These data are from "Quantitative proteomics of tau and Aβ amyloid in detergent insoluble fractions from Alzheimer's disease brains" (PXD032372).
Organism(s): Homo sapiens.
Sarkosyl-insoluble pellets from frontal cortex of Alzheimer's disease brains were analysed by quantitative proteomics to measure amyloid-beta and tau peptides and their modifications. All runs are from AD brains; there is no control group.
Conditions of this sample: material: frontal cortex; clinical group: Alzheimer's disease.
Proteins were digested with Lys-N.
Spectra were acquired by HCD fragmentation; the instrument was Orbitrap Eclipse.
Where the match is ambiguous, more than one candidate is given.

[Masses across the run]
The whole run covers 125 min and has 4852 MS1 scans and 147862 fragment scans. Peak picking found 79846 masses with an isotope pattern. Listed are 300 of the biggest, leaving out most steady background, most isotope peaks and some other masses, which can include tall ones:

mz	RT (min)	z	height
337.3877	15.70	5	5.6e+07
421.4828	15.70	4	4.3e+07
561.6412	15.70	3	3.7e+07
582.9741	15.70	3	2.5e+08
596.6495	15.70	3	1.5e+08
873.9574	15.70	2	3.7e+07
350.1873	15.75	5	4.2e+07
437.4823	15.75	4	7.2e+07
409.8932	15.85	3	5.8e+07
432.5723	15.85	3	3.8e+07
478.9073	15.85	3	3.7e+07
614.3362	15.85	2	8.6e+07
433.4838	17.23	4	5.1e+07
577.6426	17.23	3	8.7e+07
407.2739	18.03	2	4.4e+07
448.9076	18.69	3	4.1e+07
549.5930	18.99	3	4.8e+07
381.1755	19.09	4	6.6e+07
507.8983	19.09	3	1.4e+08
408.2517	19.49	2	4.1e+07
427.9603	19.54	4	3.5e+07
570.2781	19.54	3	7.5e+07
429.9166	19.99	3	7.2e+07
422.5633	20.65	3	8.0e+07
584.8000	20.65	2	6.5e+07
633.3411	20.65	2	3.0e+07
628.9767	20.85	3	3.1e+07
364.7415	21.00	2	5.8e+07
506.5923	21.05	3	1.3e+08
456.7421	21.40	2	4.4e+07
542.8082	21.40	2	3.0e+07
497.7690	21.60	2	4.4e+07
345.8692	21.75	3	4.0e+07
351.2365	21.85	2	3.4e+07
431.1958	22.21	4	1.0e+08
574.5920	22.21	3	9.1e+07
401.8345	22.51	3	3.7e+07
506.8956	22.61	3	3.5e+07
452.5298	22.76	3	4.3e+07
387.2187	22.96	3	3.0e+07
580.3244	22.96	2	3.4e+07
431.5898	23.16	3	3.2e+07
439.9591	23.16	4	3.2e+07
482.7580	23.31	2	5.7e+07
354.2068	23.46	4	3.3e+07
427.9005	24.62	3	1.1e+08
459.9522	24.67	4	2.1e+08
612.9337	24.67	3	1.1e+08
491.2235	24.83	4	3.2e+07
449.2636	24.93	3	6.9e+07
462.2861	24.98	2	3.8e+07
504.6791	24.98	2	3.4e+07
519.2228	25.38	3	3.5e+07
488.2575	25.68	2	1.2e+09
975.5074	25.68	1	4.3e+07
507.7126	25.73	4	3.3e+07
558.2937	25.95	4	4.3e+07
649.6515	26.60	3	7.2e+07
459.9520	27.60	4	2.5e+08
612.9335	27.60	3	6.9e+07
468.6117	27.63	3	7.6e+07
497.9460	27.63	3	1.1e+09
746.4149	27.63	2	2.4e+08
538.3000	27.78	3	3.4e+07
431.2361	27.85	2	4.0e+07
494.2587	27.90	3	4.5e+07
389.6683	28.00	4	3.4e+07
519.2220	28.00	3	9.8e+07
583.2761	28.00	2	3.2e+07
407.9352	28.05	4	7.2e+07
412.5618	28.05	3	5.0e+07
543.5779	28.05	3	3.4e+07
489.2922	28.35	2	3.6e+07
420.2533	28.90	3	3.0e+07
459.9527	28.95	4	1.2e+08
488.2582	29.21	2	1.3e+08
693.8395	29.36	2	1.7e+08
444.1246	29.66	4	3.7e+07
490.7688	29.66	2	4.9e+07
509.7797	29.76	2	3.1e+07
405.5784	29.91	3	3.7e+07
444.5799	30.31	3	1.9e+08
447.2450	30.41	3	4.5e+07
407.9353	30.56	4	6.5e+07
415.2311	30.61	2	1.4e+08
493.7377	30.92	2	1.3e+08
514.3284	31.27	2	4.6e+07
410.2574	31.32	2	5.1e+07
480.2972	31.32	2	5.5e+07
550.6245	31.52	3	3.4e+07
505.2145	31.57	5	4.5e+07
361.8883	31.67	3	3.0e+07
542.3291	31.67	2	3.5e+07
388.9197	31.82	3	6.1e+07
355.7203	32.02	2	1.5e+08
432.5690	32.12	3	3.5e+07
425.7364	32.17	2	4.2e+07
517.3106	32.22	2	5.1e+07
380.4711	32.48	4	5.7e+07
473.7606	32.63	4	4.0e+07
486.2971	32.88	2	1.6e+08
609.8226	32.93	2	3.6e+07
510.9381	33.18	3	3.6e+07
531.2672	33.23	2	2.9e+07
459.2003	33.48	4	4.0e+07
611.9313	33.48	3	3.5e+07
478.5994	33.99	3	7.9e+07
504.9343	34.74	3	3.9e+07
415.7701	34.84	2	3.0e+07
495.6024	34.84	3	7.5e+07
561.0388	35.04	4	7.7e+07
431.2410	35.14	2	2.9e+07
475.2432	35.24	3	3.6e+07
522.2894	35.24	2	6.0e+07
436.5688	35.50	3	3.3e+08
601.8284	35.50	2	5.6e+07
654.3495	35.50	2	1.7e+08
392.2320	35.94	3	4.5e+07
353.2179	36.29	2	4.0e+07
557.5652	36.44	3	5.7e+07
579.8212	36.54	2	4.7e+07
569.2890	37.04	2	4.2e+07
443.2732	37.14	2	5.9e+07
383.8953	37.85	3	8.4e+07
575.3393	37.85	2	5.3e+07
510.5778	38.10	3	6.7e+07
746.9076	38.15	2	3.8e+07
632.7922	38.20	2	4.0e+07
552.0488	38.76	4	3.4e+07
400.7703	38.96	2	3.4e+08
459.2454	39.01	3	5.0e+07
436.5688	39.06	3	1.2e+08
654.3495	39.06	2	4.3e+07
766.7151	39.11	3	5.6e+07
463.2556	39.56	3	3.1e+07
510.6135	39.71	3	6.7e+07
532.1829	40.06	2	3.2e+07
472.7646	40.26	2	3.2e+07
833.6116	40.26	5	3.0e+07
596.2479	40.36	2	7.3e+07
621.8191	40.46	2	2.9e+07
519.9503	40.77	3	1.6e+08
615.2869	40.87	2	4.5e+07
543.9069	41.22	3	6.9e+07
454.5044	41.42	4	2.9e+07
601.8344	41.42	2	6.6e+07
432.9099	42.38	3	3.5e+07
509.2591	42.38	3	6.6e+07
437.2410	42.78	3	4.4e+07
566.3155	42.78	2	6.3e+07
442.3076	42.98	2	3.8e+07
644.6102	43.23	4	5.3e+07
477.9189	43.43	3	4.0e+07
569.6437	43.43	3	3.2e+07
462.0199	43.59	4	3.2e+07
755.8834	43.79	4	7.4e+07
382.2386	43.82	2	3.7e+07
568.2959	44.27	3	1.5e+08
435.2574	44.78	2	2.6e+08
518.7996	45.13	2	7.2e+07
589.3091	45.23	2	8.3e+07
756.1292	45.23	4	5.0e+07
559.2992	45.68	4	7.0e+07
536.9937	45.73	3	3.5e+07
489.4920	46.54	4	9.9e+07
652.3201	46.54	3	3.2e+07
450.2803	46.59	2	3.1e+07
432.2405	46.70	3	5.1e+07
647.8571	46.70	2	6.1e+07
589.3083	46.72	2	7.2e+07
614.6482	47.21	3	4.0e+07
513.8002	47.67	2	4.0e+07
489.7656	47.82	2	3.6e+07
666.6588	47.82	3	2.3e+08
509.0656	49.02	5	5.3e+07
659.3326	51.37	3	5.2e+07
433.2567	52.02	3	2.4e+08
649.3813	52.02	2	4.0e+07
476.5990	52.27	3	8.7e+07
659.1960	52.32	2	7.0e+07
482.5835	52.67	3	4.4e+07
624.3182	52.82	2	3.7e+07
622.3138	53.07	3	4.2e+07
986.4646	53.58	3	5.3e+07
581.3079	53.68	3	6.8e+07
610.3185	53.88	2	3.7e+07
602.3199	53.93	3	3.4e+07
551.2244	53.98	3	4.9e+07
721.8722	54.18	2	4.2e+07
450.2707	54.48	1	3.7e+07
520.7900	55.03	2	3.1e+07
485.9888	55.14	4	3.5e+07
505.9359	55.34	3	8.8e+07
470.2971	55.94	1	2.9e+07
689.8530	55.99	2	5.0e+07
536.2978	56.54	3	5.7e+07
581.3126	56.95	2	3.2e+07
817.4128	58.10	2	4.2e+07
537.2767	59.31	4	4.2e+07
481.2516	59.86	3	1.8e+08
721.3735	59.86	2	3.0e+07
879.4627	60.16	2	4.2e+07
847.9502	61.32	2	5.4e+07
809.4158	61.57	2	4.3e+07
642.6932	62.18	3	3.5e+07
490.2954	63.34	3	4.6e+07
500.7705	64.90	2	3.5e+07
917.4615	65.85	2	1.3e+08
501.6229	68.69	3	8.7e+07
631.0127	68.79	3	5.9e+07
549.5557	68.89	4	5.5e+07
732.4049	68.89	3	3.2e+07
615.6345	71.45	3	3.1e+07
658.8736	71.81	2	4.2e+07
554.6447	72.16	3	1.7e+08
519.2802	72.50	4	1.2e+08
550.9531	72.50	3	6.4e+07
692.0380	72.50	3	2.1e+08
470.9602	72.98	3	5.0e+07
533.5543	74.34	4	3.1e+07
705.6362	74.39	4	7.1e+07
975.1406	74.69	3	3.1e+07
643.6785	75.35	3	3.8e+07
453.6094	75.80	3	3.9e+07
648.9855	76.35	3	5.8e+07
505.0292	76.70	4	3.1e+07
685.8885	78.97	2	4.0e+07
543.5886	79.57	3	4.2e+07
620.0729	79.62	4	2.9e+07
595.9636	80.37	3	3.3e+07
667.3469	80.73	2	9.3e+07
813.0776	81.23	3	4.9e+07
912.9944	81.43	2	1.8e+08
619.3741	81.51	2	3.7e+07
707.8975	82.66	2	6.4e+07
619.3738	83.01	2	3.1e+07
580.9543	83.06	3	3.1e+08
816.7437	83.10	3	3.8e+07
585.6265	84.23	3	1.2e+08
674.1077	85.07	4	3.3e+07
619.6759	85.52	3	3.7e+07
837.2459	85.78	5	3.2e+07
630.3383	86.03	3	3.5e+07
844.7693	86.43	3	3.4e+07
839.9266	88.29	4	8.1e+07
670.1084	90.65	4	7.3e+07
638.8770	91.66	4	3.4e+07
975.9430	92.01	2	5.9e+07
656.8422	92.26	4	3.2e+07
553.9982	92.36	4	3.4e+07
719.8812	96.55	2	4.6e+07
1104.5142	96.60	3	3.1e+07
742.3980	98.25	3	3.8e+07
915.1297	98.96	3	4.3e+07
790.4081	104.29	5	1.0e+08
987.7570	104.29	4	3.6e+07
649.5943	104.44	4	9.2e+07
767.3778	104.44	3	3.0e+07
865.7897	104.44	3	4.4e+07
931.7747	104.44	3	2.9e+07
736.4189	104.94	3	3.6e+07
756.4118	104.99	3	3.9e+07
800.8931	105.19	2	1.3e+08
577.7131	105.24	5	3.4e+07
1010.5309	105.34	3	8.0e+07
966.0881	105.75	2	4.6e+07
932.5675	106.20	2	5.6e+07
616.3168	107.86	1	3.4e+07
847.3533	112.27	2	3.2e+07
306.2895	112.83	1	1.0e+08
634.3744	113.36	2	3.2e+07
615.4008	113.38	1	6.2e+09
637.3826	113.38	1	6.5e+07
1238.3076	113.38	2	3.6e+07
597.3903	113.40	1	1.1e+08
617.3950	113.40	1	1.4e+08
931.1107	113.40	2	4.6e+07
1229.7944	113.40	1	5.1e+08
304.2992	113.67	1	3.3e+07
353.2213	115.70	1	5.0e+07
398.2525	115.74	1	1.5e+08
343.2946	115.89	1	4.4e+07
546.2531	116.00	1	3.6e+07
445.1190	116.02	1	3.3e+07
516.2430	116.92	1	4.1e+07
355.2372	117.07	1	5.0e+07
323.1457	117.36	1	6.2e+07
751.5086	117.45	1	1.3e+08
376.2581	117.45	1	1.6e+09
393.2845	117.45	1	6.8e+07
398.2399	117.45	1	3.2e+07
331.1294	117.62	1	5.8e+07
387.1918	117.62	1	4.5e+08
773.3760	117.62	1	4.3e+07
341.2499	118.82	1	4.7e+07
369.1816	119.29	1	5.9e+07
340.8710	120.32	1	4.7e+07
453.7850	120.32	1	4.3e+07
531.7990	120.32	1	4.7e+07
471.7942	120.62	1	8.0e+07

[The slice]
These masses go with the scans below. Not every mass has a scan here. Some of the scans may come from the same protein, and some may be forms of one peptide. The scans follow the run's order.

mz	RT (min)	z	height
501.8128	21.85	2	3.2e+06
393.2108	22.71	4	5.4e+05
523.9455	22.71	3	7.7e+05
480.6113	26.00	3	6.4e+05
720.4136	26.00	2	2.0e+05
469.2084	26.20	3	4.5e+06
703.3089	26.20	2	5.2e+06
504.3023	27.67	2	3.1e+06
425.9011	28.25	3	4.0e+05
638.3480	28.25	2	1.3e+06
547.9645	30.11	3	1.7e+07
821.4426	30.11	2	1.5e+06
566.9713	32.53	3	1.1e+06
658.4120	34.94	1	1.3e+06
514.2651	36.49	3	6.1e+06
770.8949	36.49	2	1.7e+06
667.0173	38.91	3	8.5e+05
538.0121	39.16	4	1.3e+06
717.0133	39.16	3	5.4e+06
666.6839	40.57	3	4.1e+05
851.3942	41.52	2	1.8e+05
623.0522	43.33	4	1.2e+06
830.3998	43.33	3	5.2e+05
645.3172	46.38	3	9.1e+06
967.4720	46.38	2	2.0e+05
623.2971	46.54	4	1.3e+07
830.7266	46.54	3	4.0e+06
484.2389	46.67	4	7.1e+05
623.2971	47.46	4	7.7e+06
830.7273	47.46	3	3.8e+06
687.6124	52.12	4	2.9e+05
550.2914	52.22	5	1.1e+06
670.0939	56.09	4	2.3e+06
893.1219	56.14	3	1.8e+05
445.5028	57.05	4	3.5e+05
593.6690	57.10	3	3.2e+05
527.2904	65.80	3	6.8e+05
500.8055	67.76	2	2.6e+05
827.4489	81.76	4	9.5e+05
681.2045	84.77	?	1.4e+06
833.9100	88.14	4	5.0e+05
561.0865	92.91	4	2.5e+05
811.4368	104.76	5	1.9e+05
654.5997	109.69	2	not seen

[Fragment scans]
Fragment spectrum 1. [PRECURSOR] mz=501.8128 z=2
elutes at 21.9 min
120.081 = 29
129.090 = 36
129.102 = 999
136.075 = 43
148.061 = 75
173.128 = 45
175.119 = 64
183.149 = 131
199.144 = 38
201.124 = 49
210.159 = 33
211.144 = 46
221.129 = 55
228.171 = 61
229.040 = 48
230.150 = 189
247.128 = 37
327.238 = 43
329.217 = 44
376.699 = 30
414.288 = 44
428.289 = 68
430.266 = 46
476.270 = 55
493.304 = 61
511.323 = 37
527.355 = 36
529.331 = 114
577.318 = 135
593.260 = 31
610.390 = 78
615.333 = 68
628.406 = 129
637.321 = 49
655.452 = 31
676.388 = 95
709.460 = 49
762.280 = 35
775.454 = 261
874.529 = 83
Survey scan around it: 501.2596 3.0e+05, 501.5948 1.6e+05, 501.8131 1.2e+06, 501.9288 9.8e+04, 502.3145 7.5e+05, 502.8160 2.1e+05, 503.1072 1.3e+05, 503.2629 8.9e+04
Top candidate: KVVVTKTVE
Probability: 99%
From: Neurofilament medium polypeptide (NEFM, P07197)
Interpreted peaks:
775.454,y7
577.318,y5
676.388,y6
874.529,y8
148.061,y1
428.289,b8^2
493.304,parent-NH3^2
228.171,b2
476.270,y4
430.266,internal VTKT
211.144,b2-NH3
329.217,internal VTK
327.238,b3
247.128,y2
527.355,b5
210.159,b2-H2O
655.452,b6

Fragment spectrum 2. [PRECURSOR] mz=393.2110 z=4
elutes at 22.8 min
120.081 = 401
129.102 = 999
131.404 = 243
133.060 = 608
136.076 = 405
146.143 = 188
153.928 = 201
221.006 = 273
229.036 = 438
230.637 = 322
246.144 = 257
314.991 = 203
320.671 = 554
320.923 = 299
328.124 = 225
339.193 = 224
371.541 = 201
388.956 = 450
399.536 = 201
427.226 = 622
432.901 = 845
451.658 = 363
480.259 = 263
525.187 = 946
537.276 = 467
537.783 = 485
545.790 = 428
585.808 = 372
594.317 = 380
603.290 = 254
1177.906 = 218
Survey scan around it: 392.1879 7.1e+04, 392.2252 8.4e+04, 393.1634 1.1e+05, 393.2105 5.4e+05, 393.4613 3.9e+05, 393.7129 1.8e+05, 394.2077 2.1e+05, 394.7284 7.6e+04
Top candidate: KRGYDVTRNPHLN
Probability: 90%
From: NADP-dependent malic enzyme, mitochondrial (ME3, Q16798)
Interpreted peaks:
133.060,y1
537.276,b9-NH3^2
388.956,parent-NH3^4
545.790,b9^2
136.076,imm(Y)
594.317,b10^2
585.808,b10-NH3^2
480.259,y4
246.144,y2
603.290,b5-NH3

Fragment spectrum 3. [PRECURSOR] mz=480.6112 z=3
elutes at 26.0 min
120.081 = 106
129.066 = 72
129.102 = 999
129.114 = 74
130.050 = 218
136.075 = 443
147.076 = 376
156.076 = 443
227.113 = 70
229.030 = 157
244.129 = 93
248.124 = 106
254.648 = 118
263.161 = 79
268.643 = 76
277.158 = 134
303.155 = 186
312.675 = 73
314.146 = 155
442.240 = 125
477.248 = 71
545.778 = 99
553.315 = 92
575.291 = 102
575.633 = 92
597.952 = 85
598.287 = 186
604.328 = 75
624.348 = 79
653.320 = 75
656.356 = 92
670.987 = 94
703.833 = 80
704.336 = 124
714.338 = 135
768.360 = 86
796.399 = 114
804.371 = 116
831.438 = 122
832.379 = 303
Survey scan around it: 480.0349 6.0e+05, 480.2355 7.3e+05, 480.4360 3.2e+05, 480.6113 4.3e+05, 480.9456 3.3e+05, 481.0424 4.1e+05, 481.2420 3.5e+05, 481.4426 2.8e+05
Top candidate: KVTSHAIVKEVTQ
Probability: 99%
From: Neurofilament medium polypeptide (NEFM, P07197)
Interpreted peaks:
147.076,y1
130.050,y1-NH3
277.158,b5^2
248.124,y2
553.315,b5
656.356,y12^2
624.348,b6
268.643,b5-NH3^2
604.328,y5
312.675,b6^2
129.066,y1-H2O

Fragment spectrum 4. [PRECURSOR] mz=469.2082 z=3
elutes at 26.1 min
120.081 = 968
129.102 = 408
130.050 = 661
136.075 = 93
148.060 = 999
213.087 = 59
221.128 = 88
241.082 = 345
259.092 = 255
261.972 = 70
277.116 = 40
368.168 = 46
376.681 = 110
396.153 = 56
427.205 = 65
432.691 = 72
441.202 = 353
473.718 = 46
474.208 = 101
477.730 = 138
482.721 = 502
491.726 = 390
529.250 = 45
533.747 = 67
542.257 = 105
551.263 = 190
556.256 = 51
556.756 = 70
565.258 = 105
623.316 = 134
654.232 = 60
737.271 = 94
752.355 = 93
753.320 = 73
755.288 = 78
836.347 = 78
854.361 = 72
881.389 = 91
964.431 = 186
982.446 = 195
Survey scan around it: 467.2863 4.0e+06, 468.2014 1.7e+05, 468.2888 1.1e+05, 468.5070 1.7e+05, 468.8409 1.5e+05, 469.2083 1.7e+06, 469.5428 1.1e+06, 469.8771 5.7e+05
Top candidate: KVEEHEETFEE
Probability: 99%
From: Neurofilament medium polypeptide (NEFM, P07197)
Interpreted peaks:
148.060,y1
120.081,imm(F)
130.050,y1-H2O
482.721,b8-H2O^2
491.726,b8^2
441.202,b7^2
259.092,y2-H2O
982.446,b8
964.431,b8-H2O
623.316,b5
376.681,b6^2
565.258,b9^2
752.355,b6
881.389,b7
432.691,b7-NH3^2
556.756,b9-H2O^2 isotope
396.153,internal EEH
556.256,b9-H2O^2
368.168,b6-NH3^2
277.116,internal FE

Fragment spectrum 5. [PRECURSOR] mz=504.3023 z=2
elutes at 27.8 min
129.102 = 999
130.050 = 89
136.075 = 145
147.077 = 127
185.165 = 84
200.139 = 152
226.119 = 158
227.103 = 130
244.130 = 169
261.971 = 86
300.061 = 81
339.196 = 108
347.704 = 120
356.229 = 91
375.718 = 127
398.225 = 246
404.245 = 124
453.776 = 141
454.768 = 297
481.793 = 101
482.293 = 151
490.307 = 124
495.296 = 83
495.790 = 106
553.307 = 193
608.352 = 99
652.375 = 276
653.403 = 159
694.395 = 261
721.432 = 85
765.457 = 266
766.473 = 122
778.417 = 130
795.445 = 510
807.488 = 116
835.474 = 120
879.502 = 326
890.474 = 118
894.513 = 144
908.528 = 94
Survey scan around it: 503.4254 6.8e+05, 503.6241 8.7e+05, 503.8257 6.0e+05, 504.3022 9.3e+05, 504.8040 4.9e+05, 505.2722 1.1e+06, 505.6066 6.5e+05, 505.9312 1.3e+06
Top candidate: KNIPLAHSK
Probability: 85%
Could also be: NKLVSYRK, 10%
From: Zinc finger protein 423 (ZNF423, Q2M1K9)
Interpreted peaks (first sequence):
129.102,y1-H2O
879.502,y8
652.375,y6
765.457,y7
226.119,b2-NH3
339.196,b3-NH3
495.790,parent-NH3^2
356.229,b3
495.296,parent-H2O^2

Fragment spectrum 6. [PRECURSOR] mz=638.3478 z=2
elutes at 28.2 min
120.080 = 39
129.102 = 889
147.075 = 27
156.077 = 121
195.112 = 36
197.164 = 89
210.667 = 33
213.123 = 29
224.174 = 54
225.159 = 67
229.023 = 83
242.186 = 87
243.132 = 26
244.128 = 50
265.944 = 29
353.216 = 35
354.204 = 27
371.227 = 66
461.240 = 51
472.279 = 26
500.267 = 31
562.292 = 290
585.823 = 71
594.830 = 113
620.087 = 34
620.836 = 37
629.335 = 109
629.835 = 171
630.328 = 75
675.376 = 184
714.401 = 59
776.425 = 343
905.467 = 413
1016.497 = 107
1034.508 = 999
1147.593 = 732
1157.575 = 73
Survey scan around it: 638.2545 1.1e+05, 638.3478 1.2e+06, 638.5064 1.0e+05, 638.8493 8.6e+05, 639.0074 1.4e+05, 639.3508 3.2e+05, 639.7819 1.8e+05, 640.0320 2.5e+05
Top candidate: KLEETITQARS
Probability: 99%
From: a variant or close relative of Voltage-dependent calcium channel subunit alpha-2/delta-1 (CACNA2D1, P54289)
Interpreted peaks:
1034.508,y9
1147.593,y10
905.467,y8
776.425,y7
562.292,y5
675.376,y6
629.835,parent-NH3^2
629.335,parent-H2O^2
1016.497,y9-H2O
242.186,b2
585.823,b10^2
225.159,b2-NH3
371.227,b3
714.401,b6
224.174,b2-H2O
461.240,y4
353.216,b3-H2O
500.267,b4
354.204,b3-NH3
243.132,internal LE

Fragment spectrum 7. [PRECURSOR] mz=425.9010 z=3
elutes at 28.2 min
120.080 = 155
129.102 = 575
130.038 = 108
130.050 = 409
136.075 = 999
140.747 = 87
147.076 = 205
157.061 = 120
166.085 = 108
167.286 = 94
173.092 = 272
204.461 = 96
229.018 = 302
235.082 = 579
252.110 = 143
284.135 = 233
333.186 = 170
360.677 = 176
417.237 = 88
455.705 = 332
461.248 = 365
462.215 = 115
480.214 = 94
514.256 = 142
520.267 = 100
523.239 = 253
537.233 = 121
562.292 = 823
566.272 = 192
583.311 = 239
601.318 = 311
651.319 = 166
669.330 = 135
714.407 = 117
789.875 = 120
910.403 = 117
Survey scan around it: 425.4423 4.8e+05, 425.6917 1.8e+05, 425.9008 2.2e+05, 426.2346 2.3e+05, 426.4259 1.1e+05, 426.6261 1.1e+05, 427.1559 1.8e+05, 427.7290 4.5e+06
Same neutral mass as scan 6, at another charge and at about the same time. Recurring here: that scan's b6, y4 and y5.
Top candidate: KLEETITQARS
Probability: 90%
From: a variant or close relative of Voltage-dependent calcium channel subunit alpha-2/delta-1 (CACNA2D1, P54289)
Interpreted peaks:
562.292,y5
461.248,y4
601.318,b5
583.311,b5-H2O
333.186,y3
714.407,b6

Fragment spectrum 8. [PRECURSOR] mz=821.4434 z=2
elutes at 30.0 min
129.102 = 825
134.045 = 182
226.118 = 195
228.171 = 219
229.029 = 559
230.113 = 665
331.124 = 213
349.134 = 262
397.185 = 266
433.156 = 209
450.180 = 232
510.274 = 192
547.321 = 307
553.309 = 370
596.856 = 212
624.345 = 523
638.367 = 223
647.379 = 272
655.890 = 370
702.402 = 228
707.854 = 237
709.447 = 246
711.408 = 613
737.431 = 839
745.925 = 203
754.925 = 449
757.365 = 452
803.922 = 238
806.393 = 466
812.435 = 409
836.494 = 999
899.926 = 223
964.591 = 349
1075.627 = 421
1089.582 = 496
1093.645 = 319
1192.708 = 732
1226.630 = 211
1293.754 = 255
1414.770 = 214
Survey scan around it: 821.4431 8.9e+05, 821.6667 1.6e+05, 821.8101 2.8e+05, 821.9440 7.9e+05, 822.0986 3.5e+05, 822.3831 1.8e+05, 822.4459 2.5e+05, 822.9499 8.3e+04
Compared with scan 3, this peptide measures about 202.06 Da heavier. Shared peaks include that scan's b5 and b6. Moved by the same mass: scan 3's y1 to 349.134 (y3 here), y2 to 450.180 (y4 here), y5 to 806.393 (y7 here).
Top candidate: KVTSHAIVKEVTQSD
Probability: 99%
From: Neurofilament medium polypeptide (NEFM, P07197)
Interpreted peaks:
836.494,b8
737.431,b7
1192.708,b11
230.113,internal TQ
711.408,b13^2
624.345,b6
1089.582,y10
806.393,y7
754.925,b14^2
1075.627,b10-H2O
812.435,parent-H2O^2
553.309,b5
964.591,b9
1093.645,b10
547.321,b10^2
647.379,b12^2
397.185,internal TSHA
349.134,y3
1293.754,b12
707.854,y13^2
450.180,y4
702.402,b13-H2O^2
638.367,b12-H2O^2
228.171,b2
331.124,y3-H2O
596.856,b11^2
1226.630,y11
433.156,y4-NH3
745.925,b14-H2O^2
134.045,y1

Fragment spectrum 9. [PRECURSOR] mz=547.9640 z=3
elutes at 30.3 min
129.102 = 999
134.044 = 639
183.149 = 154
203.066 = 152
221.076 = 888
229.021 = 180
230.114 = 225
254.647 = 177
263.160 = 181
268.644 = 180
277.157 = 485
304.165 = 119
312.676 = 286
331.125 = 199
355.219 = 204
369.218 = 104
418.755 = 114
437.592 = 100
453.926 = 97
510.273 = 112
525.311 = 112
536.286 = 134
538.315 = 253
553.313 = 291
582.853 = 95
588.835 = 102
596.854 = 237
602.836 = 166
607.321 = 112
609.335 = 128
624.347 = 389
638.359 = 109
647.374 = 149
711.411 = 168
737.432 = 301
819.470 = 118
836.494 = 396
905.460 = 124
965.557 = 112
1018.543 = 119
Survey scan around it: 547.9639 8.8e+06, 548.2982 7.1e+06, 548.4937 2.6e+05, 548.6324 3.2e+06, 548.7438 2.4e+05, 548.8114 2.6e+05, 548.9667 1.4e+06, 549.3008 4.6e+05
The same neutral mass as scan 8, in a different charge state and at about the same time. The peaks in common include that scan's b5, b6, b7, b8, b11^2, b12^2, b13^2 and y1.
Top candidate: KVTSHAIVKEVTQSD
Probability: 99%
From: Neurofilament medium polypeptide (NEFM, P07197)
Interpreted peaks:
221.076,y2
134.044,y1
277.157,b5^2
836.494,b8
624.347,b6
737.432,b7
553.313,b5
312.676,b6^2
538.315,b10-H2O^2
596.854,b11^2
230.114,internal TQ
331.125,y3-H2O
268.644,b5-NH3^2
711.411,b13^2
203.066,y2-H2O
647.374,b12^2
536.286,b5-NH3
905.460,y8
304.165,b6-NH3^2
1018.543,y9
819.470,b8-NH3
418.755,b8^2
607.321,b6-NH3
525.311,a5
369.218,b7^2

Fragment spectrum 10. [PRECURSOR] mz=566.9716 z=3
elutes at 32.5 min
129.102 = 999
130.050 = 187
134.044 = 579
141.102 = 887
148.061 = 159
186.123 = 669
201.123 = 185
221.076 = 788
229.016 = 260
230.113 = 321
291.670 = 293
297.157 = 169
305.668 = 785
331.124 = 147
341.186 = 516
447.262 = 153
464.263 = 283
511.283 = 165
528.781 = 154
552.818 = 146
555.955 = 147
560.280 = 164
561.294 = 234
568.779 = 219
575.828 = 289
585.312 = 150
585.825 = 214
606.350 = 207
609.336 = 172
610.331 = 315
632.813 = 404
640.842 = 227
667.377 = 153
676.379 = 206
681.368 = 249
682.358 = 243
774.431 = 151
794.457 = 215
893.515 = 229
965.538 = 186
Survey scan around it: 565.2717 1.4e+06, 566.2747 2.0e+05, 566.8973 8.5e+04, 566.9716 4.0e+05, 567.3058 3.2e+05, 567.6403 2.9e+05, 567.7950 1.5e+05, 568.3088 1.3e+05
Relative to scan 8, the neutral mass is about 57.02 Da heavier. The peaks in common include scan 8's y1. Shifted by that mass, divided by the ion's charge: that scan's b5 to 610.331, b6 to 681.368, b7 to 794.457, b8 to 893.515, b10^2 to 575.828.
Top candidate: [Carbamidomethyl]-KVTSHAIVKEVTQSD
Probability: 55%
Could also be: KVTSH[Carbamidomethyl]AIVKEVTQSD, 25%; K[Carbamidomethyl]VTSHAIVKEVTQSD, 10%
From: Neurofilament medium polypeptide (NEFM, P07197)
Interpreted peaks (first sequence):
221.076,y2
305.668,b5^2
186.123,b1
134.044,y1
341.186,b6^2
230.113,internal TQ
610.331,b5
575.828,b10^2
681.368,b6
561.294,parent-NH3^3
893.515,b8
794.457,b7
201.123,internal VT
297.157,b5-NH3^2
447.262,b8^2
667.377,b12-NH3^2
774.431,b14-H2O^2
331.124,y3-H2O

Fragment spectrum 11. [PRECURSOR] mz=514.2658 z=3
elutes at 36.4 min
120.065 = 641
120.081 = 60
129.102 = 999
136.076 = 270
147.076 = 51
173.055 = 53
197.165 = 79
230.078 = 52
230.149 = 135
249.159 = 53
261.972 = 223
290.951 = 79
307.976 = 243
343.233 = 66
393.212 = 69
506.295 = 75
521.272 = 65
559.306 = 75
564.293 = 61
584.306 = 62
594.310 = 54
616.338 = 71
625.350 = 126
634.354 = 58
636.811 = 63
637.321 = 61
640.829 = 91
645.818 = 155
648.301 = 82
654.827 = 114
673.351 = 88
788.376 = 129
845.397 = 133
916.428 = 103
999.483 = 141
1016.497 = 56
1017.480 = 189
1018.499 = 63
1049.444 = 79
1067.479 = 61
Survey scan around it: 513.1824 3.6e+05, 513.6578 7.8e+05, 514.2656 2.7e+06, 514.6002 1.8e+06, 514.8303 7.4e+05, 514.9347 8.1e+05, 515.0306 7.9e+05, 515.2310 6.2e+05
Top candidate: KITSEGGDGATKYIT
Probability: 99%
From: Neurofilament medium polypeptide (NEFM, P07197)
Interpreted peaks:
120.065,y1
136.076,imm(Y)
1017.480,b11
645.818,b13-H2O^2
999.483,b11-H2O
230.149,internal TK
845.397,b9
788.376,b8
625.350,y5
654.827,b13^2
916.428,b10
673.351,b7
506.295,y4-H2O
559.306,b5
393.212,internal TKY
343.233,b3
564.293,b12-H2O^2
173.055,internal GD
230.078,internal GGD

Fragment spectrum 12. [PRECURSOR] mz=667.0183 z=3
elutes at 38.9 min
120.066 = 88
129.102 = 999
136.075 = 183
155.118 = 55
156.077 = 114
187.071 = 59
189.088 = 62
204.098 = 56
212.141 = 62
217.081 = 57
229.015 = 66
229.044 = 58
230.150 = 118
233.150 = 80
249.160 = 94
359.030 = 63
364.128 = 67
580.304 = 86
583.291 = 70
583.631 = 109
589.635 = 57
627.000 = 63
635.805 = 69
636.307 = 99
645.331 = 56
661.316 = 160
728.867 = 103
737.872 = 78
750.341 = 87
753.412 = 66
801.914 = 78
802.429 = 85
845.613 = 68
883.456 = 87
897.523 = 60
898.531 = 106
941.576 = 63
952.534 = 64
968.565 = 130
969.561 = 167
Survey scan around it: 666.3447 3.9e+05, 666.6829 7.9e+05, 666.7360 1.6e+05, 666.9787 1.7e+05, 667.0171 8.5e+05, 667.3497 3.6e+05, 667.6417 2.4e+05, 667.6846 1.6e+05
Top candidate: KTVEKITSEGGDGATKYIT picked at isotope +1
Probability: 90%
From: Neurofilament medium polypeptide (NEFM, P07197)
Interpreted peaks:
136.075,imm(Y)
230.150,b2
728.867,b15-H2O^2
120.066,y1
883.456,b17^2
233.150,y2
737.872,b15^2
801.914,b16^2
753.412,y7
212.141,b2-H2O

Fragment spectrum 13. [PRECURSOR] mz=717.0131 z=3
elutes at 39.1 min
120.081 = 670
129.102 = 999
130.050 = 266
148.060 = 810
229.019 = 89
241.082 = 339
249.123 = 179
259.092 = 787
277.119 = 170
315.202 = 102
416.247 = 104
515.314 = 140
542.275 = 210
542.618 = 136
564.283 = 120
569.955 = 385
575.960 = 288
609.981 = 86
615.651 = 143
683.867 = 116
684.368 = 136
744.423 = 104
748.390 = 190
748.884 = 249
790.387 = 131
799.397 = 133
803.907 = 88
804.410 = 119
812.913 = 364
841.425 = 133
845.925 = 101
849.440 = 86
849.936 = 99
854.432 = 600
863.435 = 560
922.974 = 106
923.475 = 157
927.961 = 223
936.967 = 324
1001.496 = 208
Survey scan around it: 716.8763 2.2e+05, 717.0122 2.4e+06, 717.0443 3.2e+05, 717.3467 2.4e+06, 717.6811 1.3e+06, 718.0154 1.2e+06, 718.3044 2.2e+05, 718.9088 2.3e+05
Against scan 4, this peptide measures about 743.41 Da heavier. The peaks in common include that scan's y1. Shifted by that mass, divided by the ion's charge: that scan's b6^2 to 748.390 (b13^2 here), b7^2 to 812.913 (b14^2 here), b8^2 to 863.435 (b15^2 here), b9^2 to 936.967 (b16^2 here).
Top candidate: KSVTVTQKVEEHEETFEE
Probability: 99%
From: Neurofilament medium polypeptide (NEFM, P07197)
Interpreted peaks:
148.060,y1
259.092,y2-H2O
120.081,imm(F)
854.432,b15-H2O^2
863.435,b15^2
812.913,b14^2
936.967,b16^2
130.050,y1-H2O
927.961,b16-H2O^2
1001.496,b17^2
748.390,b13^2
249.123,internal TF
277.119,internal FE
515.314,b5
684.368,b12^2 isotope
804.410,b14-H2O^2 isotope
683.867,b12^2
416.247,b4
744.423,b7
315.202,b3
803.907,b14-H2O^2

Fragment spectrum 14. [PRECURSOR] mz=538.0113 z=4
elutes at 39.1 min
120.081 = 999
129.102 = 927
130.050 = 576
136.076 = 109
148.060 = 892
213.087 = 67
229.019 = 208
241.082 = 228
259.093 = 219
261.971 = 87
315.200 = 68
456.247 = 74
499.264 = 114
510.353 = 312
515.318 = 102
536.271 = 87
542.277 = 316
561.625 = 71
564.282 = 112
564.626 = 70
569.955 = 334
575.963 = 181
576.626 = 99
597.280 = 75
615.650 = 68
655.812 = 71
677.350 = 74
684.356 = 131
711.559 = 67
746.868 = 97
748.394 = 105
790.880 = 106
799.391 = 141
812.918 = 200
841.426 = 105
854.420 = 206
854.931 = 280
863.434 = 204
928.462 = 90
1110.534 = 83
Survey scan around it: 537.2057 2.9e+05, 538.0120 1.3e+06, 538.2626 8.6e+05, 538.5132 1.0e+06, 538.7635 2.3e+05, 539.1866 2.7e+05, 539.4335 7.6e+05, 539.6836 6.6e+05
Same neutral mass as scan 13, at another charge and at about the same time. The peaks in common include scan 13's b3, b5, b13^2, b14^2, b15^2 and y1.
Top candidate: KSVTVTQKVEEHEETFEE
Probability: 90%
From: Neurofilament medium polypeptide (NEFM, P07197)
Interpreted peaks:
120.081,imm(F)
148.060,y1
130.050,y1-H2O
542.277,b14^3
854.931,b15-NH3^2
259.093,y2-H2O
854.420,b15-H2O^2
863.434,b15^2
812.918,b14^2
575.963,b15^3
499.264,b13^3
748.394,b13^2
515.318,b5
928.462,b16-NH3^2
456.247,b12^3
315.200,b3

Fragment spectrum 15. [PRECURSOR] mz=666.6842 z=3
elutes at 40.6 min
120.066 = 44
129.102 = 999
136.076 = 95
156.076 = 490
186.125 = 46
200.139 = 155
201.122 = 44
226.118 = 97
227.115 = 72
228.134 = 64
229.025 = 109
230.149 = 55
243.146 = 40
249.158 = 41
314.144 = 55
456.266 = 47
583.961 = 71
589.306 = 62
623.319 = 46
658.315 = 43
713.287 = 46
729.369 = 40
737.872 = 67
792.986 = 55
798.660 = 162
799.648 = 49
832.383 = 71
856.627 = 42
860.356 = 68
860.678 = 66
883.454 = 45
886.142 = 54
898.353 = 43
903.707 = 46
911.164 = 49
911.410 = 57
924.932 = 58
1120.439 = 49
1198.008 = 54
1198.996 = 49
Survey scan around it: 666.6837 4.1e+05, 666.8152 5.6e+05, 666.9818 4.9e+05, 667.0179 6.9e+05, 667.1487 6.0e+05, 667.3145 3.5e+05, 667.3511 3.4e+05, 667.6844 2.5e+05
Top candidate: KTVEKITSEGGDGATKYIT
Probability: 90%
From: Neurofilament medium polypeptide (NEFM, P07197)
Interpreted peaks:
136.076,imm(Y)
737.872,b15^2
230.149,b2
623.319,b12^2
883.454,b17^2
120.066,y1

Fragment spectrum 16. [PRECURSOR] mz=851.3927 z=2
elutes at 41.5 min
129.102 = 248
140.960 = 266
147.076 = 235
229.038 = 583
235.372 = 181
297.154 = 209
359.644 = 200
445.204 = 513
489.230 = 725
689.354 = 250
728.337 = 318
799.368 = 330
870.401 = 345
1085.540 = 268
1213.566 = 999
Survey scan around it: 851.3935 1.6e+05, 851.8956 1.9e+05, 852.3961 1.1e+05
Top candidate: KNSDPWAASQQPASSAG
Probability: 90%
From: Epsin-2 (EPN2, O95208)
Interpreted peaks:
1213.566,b11
489.230,y6
445.204,b4
799.368,b7
728.337,b6
147.076,y2
297.154,internal QPA

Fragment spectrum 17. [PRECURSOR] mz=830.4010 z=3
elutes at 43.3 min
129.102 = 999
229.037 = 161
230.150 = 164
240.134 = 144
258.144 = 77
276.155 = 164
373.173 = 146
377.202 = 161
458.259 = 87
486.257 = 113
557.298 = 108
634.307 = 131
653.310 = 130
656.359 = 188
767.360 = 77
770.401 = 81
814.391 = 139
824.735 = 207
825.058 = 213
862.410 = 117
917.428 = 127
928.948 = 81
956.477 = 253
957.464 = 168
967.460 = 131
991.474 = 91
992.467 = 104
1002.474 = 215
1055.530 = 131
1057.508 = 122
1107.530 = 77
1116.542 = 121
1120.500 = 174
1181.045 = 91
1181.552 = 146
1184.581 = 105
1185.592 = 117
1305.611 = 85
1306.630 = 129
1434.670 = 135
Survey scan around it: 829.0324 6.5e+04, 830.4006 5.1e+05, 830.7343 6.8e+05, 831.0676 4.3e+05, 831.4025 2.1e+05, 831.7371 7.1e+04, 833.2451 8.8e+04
Top candidate: KEDIAVNGEVEGKEEVEQETKE
Probability: 99%
From: Neurofilament medium polypeptide (NEFM, P07197)
Interpreted peaks:
956.477,b9
1002.474,y18^2
824.735,parent-NH3^3
656.359,b6
1120.500,y9
230.150,a2
276.155,y2
377.202,y3
373.173,b3
1181.552,y21^2 isotope
240.134,b2-H2O
814.391,b15^2
1434.670,y12
634.307,y5
1055.530,b10
653.310,y11^2
917.428,y16^2
1116.542,y20^2
1185.592,b11 isotope
862.410,y7
486.257,b4
557.298,b5
1184.581,b11
992.467,b18^2
1181.045,y21^2
991.474,y8
458.259,a4
1305.611,y11
770.401,b7
767.360,y13^2
258.144,b2
1107.530,b20^2

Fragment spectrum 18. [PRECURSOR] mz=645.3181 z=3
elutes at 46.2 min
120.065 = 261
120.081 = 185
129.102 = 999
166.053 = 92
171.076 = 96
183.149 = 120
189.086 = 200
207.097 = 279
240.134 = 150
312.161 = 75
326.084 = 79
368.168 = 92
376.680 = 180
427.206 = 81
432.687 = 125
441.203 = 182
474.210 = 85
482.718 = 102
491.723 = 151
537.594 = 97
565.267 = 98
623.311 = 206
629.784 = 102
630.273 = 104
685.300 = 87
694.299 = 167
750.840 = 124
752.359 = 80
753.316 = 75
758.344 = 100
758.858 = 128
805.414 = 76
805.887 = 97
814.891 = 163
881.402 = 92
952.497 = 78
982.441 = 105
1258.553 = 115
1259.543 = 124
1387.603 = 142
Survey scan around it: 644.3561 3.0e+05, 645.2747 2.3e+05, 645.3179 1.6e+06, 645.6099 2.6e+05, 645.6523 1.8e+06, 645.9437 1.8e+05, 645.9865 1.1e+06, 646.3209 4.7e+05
Compared with scan 4, this peptide measures about 528.33 Da heavier. The peaks in common include that scan's b5, b6, b6^2, b7, b7^2, b8, b8^2 and b9^2.
Top candidate: KVEEHEETFEEKLVST
Probability: 99%
From: Neurofilament medium polypeptide (NEFM, P07197)
Interpreted peaks:
207.097,y2
120.065,y1
623.311,b5
189.086,y2-H2O
120.081,imm(F)
441.203,b7^2
376.680,b6^2
694.299,b11^2
814.891,b13^2
491.723,b8^2
1387.603,b11
432.687,b7-NH3^2
1258.553,b10
982.441,b8
629.784,b10^2
482.718,b8-H2O^2
758.344,b12^2
565.267,b9^2
805.887,b13-H2O^2
881.402,b7
368.168,b6-NH3^2
685.300,b11-H2O^2
752.359,b6
952.497,y8
312.161,b5^2

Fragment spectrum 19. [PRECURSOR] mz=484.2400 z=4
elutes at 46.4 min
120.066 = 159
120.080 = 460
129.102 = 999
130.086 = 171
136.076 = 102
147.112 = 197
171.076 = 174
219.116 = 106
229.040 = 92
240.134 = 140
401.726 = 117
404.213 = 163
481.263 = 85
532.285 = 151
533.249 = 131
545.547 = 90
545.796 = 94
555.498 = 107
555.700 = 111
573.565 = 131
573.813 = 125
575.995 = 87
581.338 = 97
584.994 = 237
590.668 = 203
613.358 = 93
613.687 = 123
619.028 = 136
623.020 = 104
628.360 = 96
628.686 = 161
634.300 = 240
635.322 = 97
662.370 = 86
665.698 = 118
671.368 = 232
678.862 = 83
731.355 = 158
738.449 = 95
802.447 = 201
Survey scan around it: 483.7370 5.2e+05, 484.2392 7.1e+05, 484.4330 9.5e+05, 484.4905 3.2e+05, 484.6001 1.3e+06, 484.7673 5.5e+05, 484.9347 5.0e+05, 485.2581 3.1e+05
Top candidate: KVEEHEETFEEKLVST
Probability: 60%
From: Neurofilament medium polypeptide (NEFM, P07197), if the peptide is right
Interpreted peaks:
120.080,imm(F)
120.066,y1

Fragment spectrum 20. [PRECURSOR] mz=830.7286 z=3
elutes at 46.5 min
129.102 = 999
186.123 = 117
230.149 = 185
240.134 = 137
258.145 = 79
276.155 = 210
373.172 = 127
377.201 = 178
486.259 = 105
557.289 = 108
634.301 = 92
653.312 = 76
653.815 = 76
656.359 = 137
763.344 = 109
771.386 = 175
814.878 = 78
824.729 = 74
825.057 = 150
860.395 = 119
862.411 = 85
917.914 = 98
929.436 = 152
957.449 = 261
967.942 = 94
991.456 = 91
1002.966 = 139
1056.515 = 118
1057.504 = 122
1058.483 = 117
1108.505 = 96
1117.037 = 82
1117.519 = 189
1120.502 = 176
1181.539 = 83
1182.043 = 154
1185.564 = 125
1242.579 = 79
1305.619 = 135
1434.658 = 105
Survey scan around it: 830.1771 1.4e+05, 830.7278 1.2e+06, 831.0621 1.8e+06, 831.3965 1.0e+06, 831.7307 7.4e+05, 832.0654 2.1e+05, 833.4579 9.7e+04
Against scan 17, the neutral mass is about 0.98 Da heavier. Shared peaks include that scan's y3, y5, y7, y8, y9, y11, y11^2 and y12. Moved by the same mass, divided by the ion's charge: scan 17's b7 to 771.386, b9 to 957.449, b10 to 1056.515, b11 to 1185.564, b15^2 to 814.878.
Top candidate: KEDIAVN[Deamidated]GEVEGKEEVEQETKE
Probability: 99%
From: Neurofilament medium polypeptide (NEFM, P07197)
Interpreted peaks:
957.449,b9
276.155,y2
230.149,a2
377.201,y3
1120.502,y9
771.386,b7
1182.043,y21^2 isotope
825.057,parent-NH3^3
1002.966,y18^2
656.359,b6
240.134,b2-H2O
1305.619,y11
373.172,b3
1185.564,b11
1057.504,b19^2
860.395,y15^2
1056.515,b10
186.123,internal GK
763.344,y6
557.289,b5
486.259,b4
1434.658,y12
917.914,y16^2
1108.505,y20-NH3^2
634.301,y5
991.456,y8
862.411,y7
1181.539,y21^2
1117.037,y20^2
1242.579,b12
258.145,b2
814.878,b15^2
653.815,y11^2 isotope
653.312,y11^2
824.729,parent-H2O^3

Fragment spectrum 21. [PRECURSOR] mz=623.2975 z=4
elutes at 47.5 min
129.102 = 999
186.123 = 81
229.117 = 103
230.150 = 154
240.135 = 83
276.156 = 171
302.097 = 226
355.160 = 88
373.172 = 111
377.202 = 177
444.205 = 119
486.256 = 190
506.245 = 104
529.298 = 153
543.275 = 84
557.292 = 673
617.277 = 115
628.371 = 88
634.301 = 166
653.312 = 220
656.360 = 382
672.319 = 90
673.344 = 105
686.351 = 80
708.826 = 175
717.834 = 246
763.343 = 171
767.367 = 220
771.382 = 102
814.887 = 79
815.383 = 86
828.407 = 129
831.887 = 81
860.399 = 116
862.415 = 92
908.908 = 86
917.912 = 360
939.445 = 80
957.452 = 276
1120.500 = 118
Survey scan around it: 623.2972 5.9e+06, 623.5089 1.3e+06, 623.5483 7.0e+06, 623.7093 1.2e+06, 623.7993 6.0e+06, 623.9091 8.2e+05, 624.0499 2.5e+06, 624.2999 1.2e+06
Same neutral mass as scan 20, in a different charge state. Shared peaks include that scan's y3, y5, y6, y7, y9, y11^2, y15^2 and y16^2.
Top candidate: KEDIAVN[Deamidated]GEVEGKEEVEQETKE
Probability: 99%
From: Neurofilament medium polypeptide (NEFM, P07197)
Interpreted peaks:
557.292,b5
656.360,b6
917.912,y16^2
957.452,b9
717.834,y12^2
302.097,internal N[Deamidated]GE
653.312,y11^2
767.367,y13^2
486.256,b4
377.202,y3
708.826,y12-H2O^2
763.343,y6
276.156,y2
634.301,y5
230.150,a2
529.298,a5
828.407,b8
444.205,internal EGKE
1120.500,y9
860.399,y15^2
617.277,y5-NH3
373.172,b3
506.245,y4
229.117,internal DI
771.382,b7
862.415,y7
628.371,a6
355.160,b3-H2O
908.908,y16-H2O^2
815.383,b15^2 isotope
240.135,b2-H2O
831.887,y14^2
186.123,internal GK
939.445,b9-H2O
814.887,b15^2

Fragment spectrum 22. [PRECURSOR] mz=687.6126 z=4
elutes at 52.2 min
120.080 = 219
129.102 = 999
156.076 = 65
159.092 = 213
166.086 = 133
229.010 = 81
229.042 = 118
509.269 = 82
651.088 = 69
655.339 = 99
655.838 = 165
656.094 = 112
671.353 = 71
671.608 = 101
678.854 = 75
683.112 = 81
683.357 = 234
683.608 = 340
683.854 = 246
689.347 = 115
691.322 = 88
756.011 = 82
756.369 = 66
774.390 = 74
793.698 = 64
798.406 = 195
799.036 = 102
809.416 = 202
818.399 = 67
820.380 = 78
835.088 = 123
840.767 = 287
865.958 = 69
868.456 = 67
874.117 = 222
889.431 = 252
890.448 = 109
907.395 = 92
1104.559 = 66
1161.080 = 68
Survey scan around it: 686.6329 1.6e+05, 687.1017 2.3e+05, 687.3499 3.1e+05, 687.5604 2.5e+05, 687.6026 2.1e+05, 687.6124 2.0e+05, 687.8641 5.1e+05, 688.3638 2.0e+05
Top candidate: KVQAINVSSRFEEEIKAEQEERK
Probability: 90%
From: EF-hand domain-containing protein D2 (EFHD2, Q96C19)
Interpreted peaks:
129.102,y1-H2O
683.608,parent-NH3^4 isotope
840.767,y21^3
889.431,y7
683.854,parent-NH3^4 2nd isotope
683.357,parent-NH3^4
120.080,imm(F)
809.416,b14^2
689.347,y5
509.269,y8^2
683.112,parent-H2O^4
774.390,y19^3
671.353,y5-H2O
865.958,b15^2
1161.080,y19^2
818.399,y6
1104.559,y18^2

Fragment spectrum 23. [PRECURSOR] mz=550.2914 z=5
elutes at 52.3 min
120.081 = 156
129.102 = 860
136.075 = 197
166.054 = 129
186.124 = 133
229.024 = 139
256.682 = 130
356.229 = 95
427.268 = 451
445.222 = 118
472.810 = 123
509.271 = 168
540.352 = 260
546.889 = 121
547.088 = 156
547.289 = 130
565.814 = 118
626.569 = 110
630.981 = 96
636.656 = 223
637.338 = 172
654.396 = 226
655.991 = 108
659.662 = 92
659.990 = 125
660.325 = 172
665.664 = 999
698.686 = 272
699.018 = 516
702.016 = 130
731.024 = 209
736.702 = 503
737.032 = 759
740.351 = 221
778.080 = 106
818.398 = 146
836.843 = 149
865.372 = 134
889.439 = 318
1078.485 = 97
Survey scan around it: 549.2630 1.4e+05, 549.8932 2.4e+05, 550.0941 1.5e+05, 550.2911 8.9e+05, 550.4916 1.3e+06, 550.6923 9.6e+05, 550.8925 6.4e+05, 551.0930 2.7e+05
The same neutral mass as scan 22, in a different charge state and at about the same time. The peaks in common include scan 22's y6, y7 and y8^2.
Top candidate: KVQAINVSSRFEEEIKAEQEERK
Probability: 90%
From: EF-hand domain-containing protein D2 (EFHD2, Q96C19)
Interpreted peaks:
665.664,y16^3
129.102,y1-H2O
737.032,y18^3 isotope
699.018,y17^3 isotope
736.702,y18^3
427.268,b4
889.439,y7
698.686,y17^3
540.352,b5
654.396,b6
636.656,y15^3
509.271,y8^2
547.088,parent-NH3^5 isotope
120.081,imm(F)
818.398,y6
547.289,parent-NH3^5 2nd isotope
546.889,parent-NH3^5
445.222,y7^2
565.814,y9^2
356.229,b3

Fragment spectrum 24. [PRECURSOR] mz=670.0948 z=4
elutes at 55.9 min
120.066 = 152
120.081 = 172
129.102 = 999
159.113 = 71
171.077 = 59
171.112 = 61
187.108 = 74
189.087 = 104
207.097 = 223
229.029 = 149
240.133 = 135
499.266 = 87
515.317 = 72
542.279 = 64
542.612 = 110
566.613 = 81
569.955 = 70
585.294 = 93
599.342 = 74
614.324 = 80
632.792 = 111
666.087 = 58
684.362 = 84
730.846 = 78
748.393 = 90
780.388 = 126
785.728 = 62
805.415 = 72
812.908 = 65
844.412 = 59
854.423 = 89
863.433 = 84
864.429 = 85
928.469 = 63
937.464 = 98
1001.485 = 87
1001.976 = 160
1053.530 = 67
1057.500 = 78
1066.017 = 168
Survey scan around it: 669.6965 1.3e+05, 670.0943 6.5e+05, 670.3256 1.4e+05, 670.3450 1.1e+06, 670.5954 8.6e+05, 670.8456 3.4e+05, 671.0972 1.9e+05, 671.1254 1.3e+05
Relative to scan 13, the neutral mass is about 528.33 Da heavier. Shared peaks include that scan's b5, b13^2, b14^2, b15^2 and b17^2.
Top candidate: KSVTVTQKVEEHEETFEEKLVST
Probability: 90%
From: Neurofilament medium polypeptide (NEFM, P07197)
Interpreted peaks:
207.097,y2
120.081,imm(F)
1066.017,b18^2
120.066,y1
542.612,b14^3 isotope
189.087,y2-H2O
748.393,b13^2
854.423,b15-H2O^2
1001.485,b17^2
499.266,b13^3
863.433,b15^2
1057.500,b18-NH3^2
599.342,b6-NH3
515.317,b5
805.415,y7
1053.530,y9
812.908,b14^2
542.279,b14^3
928.469,b16-NH3^2

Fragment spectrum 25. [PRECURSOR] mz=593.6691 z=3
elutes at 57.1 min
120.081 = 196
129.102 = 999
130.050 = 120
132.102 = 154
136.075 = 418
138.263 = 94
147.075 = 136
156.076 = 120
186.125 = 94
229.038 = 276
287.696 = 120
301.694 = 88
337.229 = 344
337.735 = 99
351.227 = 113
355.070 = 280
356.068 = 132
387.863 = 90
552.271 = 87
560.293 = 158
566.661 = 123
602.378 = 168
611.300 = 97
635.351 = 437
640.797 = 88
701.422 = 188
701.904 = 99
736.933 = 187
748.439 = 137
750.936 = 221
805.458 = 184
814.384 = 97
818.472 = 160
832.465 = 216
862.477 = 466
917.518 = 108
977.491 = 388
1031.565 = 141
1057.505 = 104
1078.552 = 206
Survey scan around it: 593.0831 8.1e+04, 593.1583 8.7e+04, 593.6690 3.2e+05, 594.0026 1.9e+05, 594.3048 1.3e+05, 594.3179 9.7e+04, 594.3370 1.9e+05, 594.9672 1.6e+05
Top candidate: KARFVVTDGGITRVYP
Probability: 99%
From: Voltage-dependent calcium channel subunit alpha-2/delta-1 (CACNA2D1, P54289)
Interpreted peaks:
862.477,y8
635.351,y5
136.075,imm(Y)
750.936,b14^2
832.465,b15^2
1078.552,y10
120.081,imm(F)
805.458,y7
602.378,b5
1031.565,b10
748.439,y6
351.227,b6^2
917.518,b8
301.694,b5^2

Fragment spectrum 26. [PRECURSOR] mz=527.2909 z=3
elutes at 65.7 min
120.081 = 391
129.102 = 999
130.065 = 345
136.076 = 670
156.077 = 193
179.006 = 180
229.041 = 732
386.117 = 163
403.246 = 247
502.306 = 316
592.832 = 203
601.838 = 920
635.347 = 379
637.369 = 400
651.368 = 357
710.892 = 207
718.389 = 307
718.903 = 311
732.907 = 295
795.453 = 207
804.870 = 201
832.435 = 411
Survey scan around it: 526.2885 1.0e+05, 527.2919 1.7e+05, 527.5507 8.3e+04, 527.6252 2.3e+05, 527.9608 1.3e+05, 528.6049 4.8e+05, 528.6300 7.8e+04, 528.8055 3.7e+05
Relative to scan 25, this peptide measures about 199.13 Da lighter. The peaks in common include that scan's y5. Shifted by that mass, divided by the ion's charge: that scan's b5 to 403.246 (b3 here), b8 to 718.389 (b6 here), b10 to 832.435 (b8 here), b14^2 to 651.368 (b12^2 here), b15^2 to 732.907 (b13^2 here).
Top candidate: RFVVTDGGITRVYP
Probability: 99%
From: Voltage-dependent calcium channel subunit alpha-2/delta-1 (CACNA2D1, P54289)
Interpreted peaks:
601.838,b11^2
136.076,imm(Y)
832.435,b8
120.081,imm(F)
635.347,y5
651.368,b12^2
502.306,b4
718.389,b6
732.907,b13^2
403.246,b3
592.832,b11-H2O^2

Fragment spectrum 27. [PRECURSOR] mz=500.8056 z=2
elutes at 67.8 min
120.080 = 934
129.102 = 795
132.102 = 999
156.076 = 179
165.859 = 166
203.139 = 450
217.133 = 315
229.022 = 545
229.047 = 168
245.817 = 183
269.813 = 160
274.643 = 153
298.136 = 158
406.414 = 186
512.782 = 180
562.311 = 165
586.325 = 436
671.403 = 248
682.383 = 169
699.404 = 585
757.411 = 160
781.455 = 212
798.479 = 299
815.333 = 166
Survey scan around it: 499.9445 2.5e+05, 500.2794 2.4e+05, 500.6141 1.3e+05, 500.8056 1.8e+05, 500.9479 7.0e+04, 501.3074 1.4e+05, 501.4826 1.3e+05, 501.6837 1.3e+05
Top candidate: KLTENLVAL
Probability: 90%
From: Cyclin-dependent kinase 18 (CDK18, Q07002) (or a close relative)
Interpreted peaks:
132.102,y1
699.404,b6
203.139,y2
586.325,b5
798.479,b7
781.455,b7-NH3
682.383,b6-NH3

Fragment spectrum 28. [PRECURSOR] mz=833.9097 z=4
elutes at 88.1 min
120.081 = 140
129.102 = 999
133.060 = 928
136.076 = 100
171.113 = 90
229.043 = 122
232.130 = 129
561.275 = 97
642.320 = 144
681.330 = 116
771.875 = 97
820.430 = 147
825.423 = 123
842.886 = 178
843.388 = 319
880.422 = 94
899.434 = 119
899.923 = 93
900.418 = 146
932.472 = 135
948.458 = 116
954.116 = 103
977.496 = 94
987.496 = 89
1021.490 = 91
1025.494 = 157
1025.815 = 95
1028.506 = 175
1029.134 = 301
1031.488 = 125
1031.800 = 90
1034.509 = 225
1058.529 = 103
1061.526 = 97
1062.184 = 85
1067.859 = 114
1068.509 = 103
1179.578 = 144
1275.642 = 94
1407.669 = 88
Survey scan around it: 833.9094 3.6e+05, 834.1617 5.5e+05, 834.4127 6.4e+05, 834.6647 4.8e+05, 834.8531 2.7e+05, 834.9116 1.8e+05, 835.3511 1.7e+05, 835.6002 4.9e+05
Top candidate: KISPEQHWDFTAEDLKDLGEIGRGAYGSVN
Probability: 90%
From: Dual specificity mitogen-activated protein kinase kinase 4 (MAP2K4, P45985)
Interpreted peaks:
133.060,y1
843.388,b14^2 isotope
1034.509,b28^3
842.886,b14^2
820.430,b7
1179.578,y12
120.081,imm(F)
232.130,y2
899.434,b15^2
1068.509,b18-H2O^2
136.076,imm(Y)
561.275,b9^2
1275.642,y13-NH3
880.422,y9
1407.669,y14

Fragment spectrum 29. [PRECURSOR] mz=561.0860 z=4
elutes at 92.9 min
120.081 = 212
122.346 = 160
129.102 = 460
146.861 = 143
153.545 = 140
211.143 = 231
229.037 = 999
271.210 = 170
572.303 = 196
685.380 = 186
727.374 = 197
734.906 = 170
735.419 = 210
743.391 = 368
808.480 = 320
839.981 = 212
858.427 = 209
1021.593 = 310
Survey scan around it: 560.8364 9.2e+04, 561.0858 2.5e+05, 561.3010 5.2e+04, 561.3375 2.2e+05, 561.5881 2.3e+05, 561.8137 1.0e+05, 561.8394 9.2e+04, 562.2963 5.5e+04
Top candidate: KVVVHPLVLLSVVDHFNRIG
Probability: 90%
From: 26S proteasome non-ATPase regulatory subunit 7 (PSMD7, P51665)
Interpreted peaks:
743.391,y6
211.143,b2-NH3
120.081,imm(F)
839.981,y15^2
858.427,y7
572.303,y10^2
685.380,y12^2
734.906,y13^2

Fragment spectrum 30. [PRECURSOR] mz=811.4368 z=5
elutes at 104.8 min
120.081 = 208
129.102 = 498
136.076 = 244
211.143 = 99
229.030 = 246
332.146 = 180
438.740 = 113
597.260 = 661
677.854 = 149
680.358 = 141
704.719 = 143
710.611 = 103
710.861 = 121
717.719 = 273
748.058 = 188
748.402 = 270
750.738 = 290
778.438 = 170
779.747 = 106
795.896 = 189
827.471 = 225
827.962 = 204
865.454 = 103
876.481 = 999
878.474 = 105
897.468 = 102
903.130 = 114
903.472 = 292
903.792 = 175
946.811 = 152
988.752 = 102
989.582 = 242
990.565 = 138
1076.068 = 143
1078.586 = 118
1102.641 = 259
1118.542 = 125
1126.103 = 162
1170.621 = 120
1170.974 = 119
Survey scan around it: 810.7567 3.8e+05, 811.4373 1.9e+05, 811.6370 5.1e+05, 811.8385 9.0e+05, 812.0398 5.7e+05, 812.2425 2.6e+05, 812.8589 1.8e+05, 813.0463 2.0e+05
Top candidate: KSHEDPRVVAAVRESVNYLVSQQNMLLIPTSFSPLK
Probability: 90%
From: Protein NipSnap homolog 3A (NIPSNAP3A, Q9UFN0)
Interpreted peaks:
876.481,y8
597.260,b5
129.102,y1-H2O
903.472,b24^3 isotope
750.738,b20^3
717.719,b19^3
1102.641,y10
136.076,imm(Y)
989.582,y9
120.081,imm(F)
946.811,b25^3
1076.068,b19^2
903.130,b24^3
438.740,y8^2
779.747,b21^3
211.143,internal IP

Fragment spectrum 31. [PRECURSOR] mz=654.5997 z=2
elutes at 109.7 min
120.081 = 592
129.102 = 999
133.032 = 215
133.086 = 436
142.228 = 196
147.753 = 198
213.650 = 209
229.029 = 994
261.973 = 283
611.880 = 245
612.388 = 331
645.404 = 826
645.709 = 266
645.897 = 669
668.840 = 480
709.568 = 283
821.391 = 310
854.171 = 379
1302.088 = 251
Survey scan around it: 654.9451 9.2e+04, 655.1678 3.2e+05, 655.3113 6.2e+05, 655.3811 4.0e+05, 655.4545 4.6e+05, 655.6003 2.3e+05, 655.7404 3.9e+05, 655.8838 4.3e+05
Top candidate: unidentified

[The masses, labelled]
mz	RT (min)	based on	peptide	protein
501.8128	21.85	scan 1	KVVVTKTVE	NEFM
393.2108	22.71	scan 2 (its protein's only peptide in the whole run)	KRGYDVTRNPHLN	ME3 (rests on one peptide)
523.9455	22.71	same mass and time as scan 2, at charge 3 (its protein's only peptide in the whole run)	KRGYDVTRNPHLN	ME3 (rests on one peptide)
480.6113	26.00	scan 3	KVTSHAIVKEVTQ	NEFM
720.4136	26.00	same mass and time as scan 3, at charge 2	KVTSHAIVKEVTQ	NEFM
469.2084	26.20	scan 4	KVEEHEETFEE	NEFM
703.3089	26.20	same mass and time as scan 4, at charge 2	KVEEHEETFEE	NEFM
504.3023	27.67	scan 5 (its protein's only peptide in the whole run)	KNIPLAHSK	ZNF423 (rests on one peptide)
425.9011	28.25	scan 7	KLEETITQARS	a variant or close relative of CACNA2D1
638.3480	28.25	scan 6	KLEETITQARS	a variant or close relative of CACNA2D1
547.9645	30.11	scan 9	KVTSHAIVKEVTQSD	NEFM
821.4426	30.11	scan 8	KVTSHAIVKEVTQSD	NEFM
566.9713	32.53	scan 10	[Carbamidomethyl]-KVTSHAIVKEVTQSD (site uncertain)	NEFM
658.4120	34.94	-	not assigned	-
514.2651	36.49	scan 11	KITSEGGDGATKYIT	NEFM
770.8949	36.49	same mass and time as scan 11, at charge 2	KITSEGGDGATKYIT	NEFM
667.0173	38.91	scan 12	KTVEKITSEGGDGATKYIT picked at isotope +1	NEFM
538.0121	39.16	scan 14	KSVTVTQKVEEHEETFEE	NEFM
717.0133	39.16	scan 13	KSVTVTQKVEEHEETFEE	NEFM
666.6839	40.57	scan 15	KTVEKITSEGGDGATKYIT	NEFM
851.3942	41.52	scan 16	KNSDPWAASQQPASSAG	EPN2
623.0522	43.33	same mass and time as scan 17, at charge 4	KEDIAVNGEVEGKEEVEQETKE	NEFM
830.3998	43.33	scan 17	KEDIAVNGEVEGKEEVEQETKE	NEFM
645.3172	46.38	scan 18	KVEEHEETFEEKLVST	NEFM
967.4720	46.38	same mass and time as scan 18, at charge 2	KVEEHEETFEEKLVST	NEFM
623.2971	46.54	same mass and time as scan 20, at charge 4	KEDIAVN[Deamidated]GEVEGKEEVEQETKE	NEFM
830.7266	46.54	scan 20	KEDIAVN[Deamidated]GEVEGKEEVEQETKE	NEFM
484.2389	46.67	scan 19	KVEEHEETFEEKLVST (uncertain)	NEFM, if the peptide is right
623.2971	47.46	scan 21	KEDIAVN[Deamidated]GEVEGKEEVEQETKE	NEFM
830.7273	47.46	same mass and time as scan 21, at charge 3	KEDIAVN[Deamidated]GEVEGKEEVEQETKE	NEFM
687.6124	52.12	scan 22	KVQAINVSSRFEEEIKAEQEERK	EFHD2
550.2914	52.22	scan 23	KVQAINVSSRFEEEIKAEQEERK	EFHD2
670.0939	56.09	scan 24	KSVTVTQKVEEHEETFEEKLVST	NEFM
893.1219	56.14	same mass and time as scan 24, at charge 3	KSVTVTQKVEEHEETFEEKLVST	NEFM
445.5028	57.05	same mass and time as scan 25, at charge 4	KARFVVTDGGITRVYP	CACNA2D1
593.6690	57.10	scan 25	KARFVVTDGGITRVYP	CACNA2D1
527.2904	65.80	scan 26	RFVVTDGGITRVYP	CACNA2D1
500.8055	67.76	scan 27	KLTENLVAL	CDK18 (or a close relative)
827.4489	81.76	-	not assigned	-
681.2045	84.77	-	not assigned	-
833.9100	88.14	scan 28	KISPEQHWDFTAEDLKDLGEIGRGAYGSVN	MAP2K4
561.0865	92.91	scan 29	KVVVHPLVLLSVVDHFNRIG	PSMD7
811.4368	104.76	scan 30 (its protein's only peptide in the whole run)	KSHEDPRVVAAVRESVNYLVSQQNMLLIPTSFSPLK	NIPSNAP3A (rests on one peptide)
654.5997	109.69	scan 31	not assigned	-

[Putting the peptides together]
- Scans 1, 3, 4, 8, 9, 10, 11, 12, 13, 14, 15, 17, 18, 20, 21 and 24: 10 peptides of Neurofilament medium polypeptide (NEFM, P07197). These scans cover residues 797-818, 851-897 and 902-916 of its 916 residues. Scan 19 may belong here too.
- Scans 6, 7, 25 and 26: 3 peptides of Voltage-dependent calcium channel subunit alpha-2/delta-1 (CACNA2D1, P54289) or of its close relatives.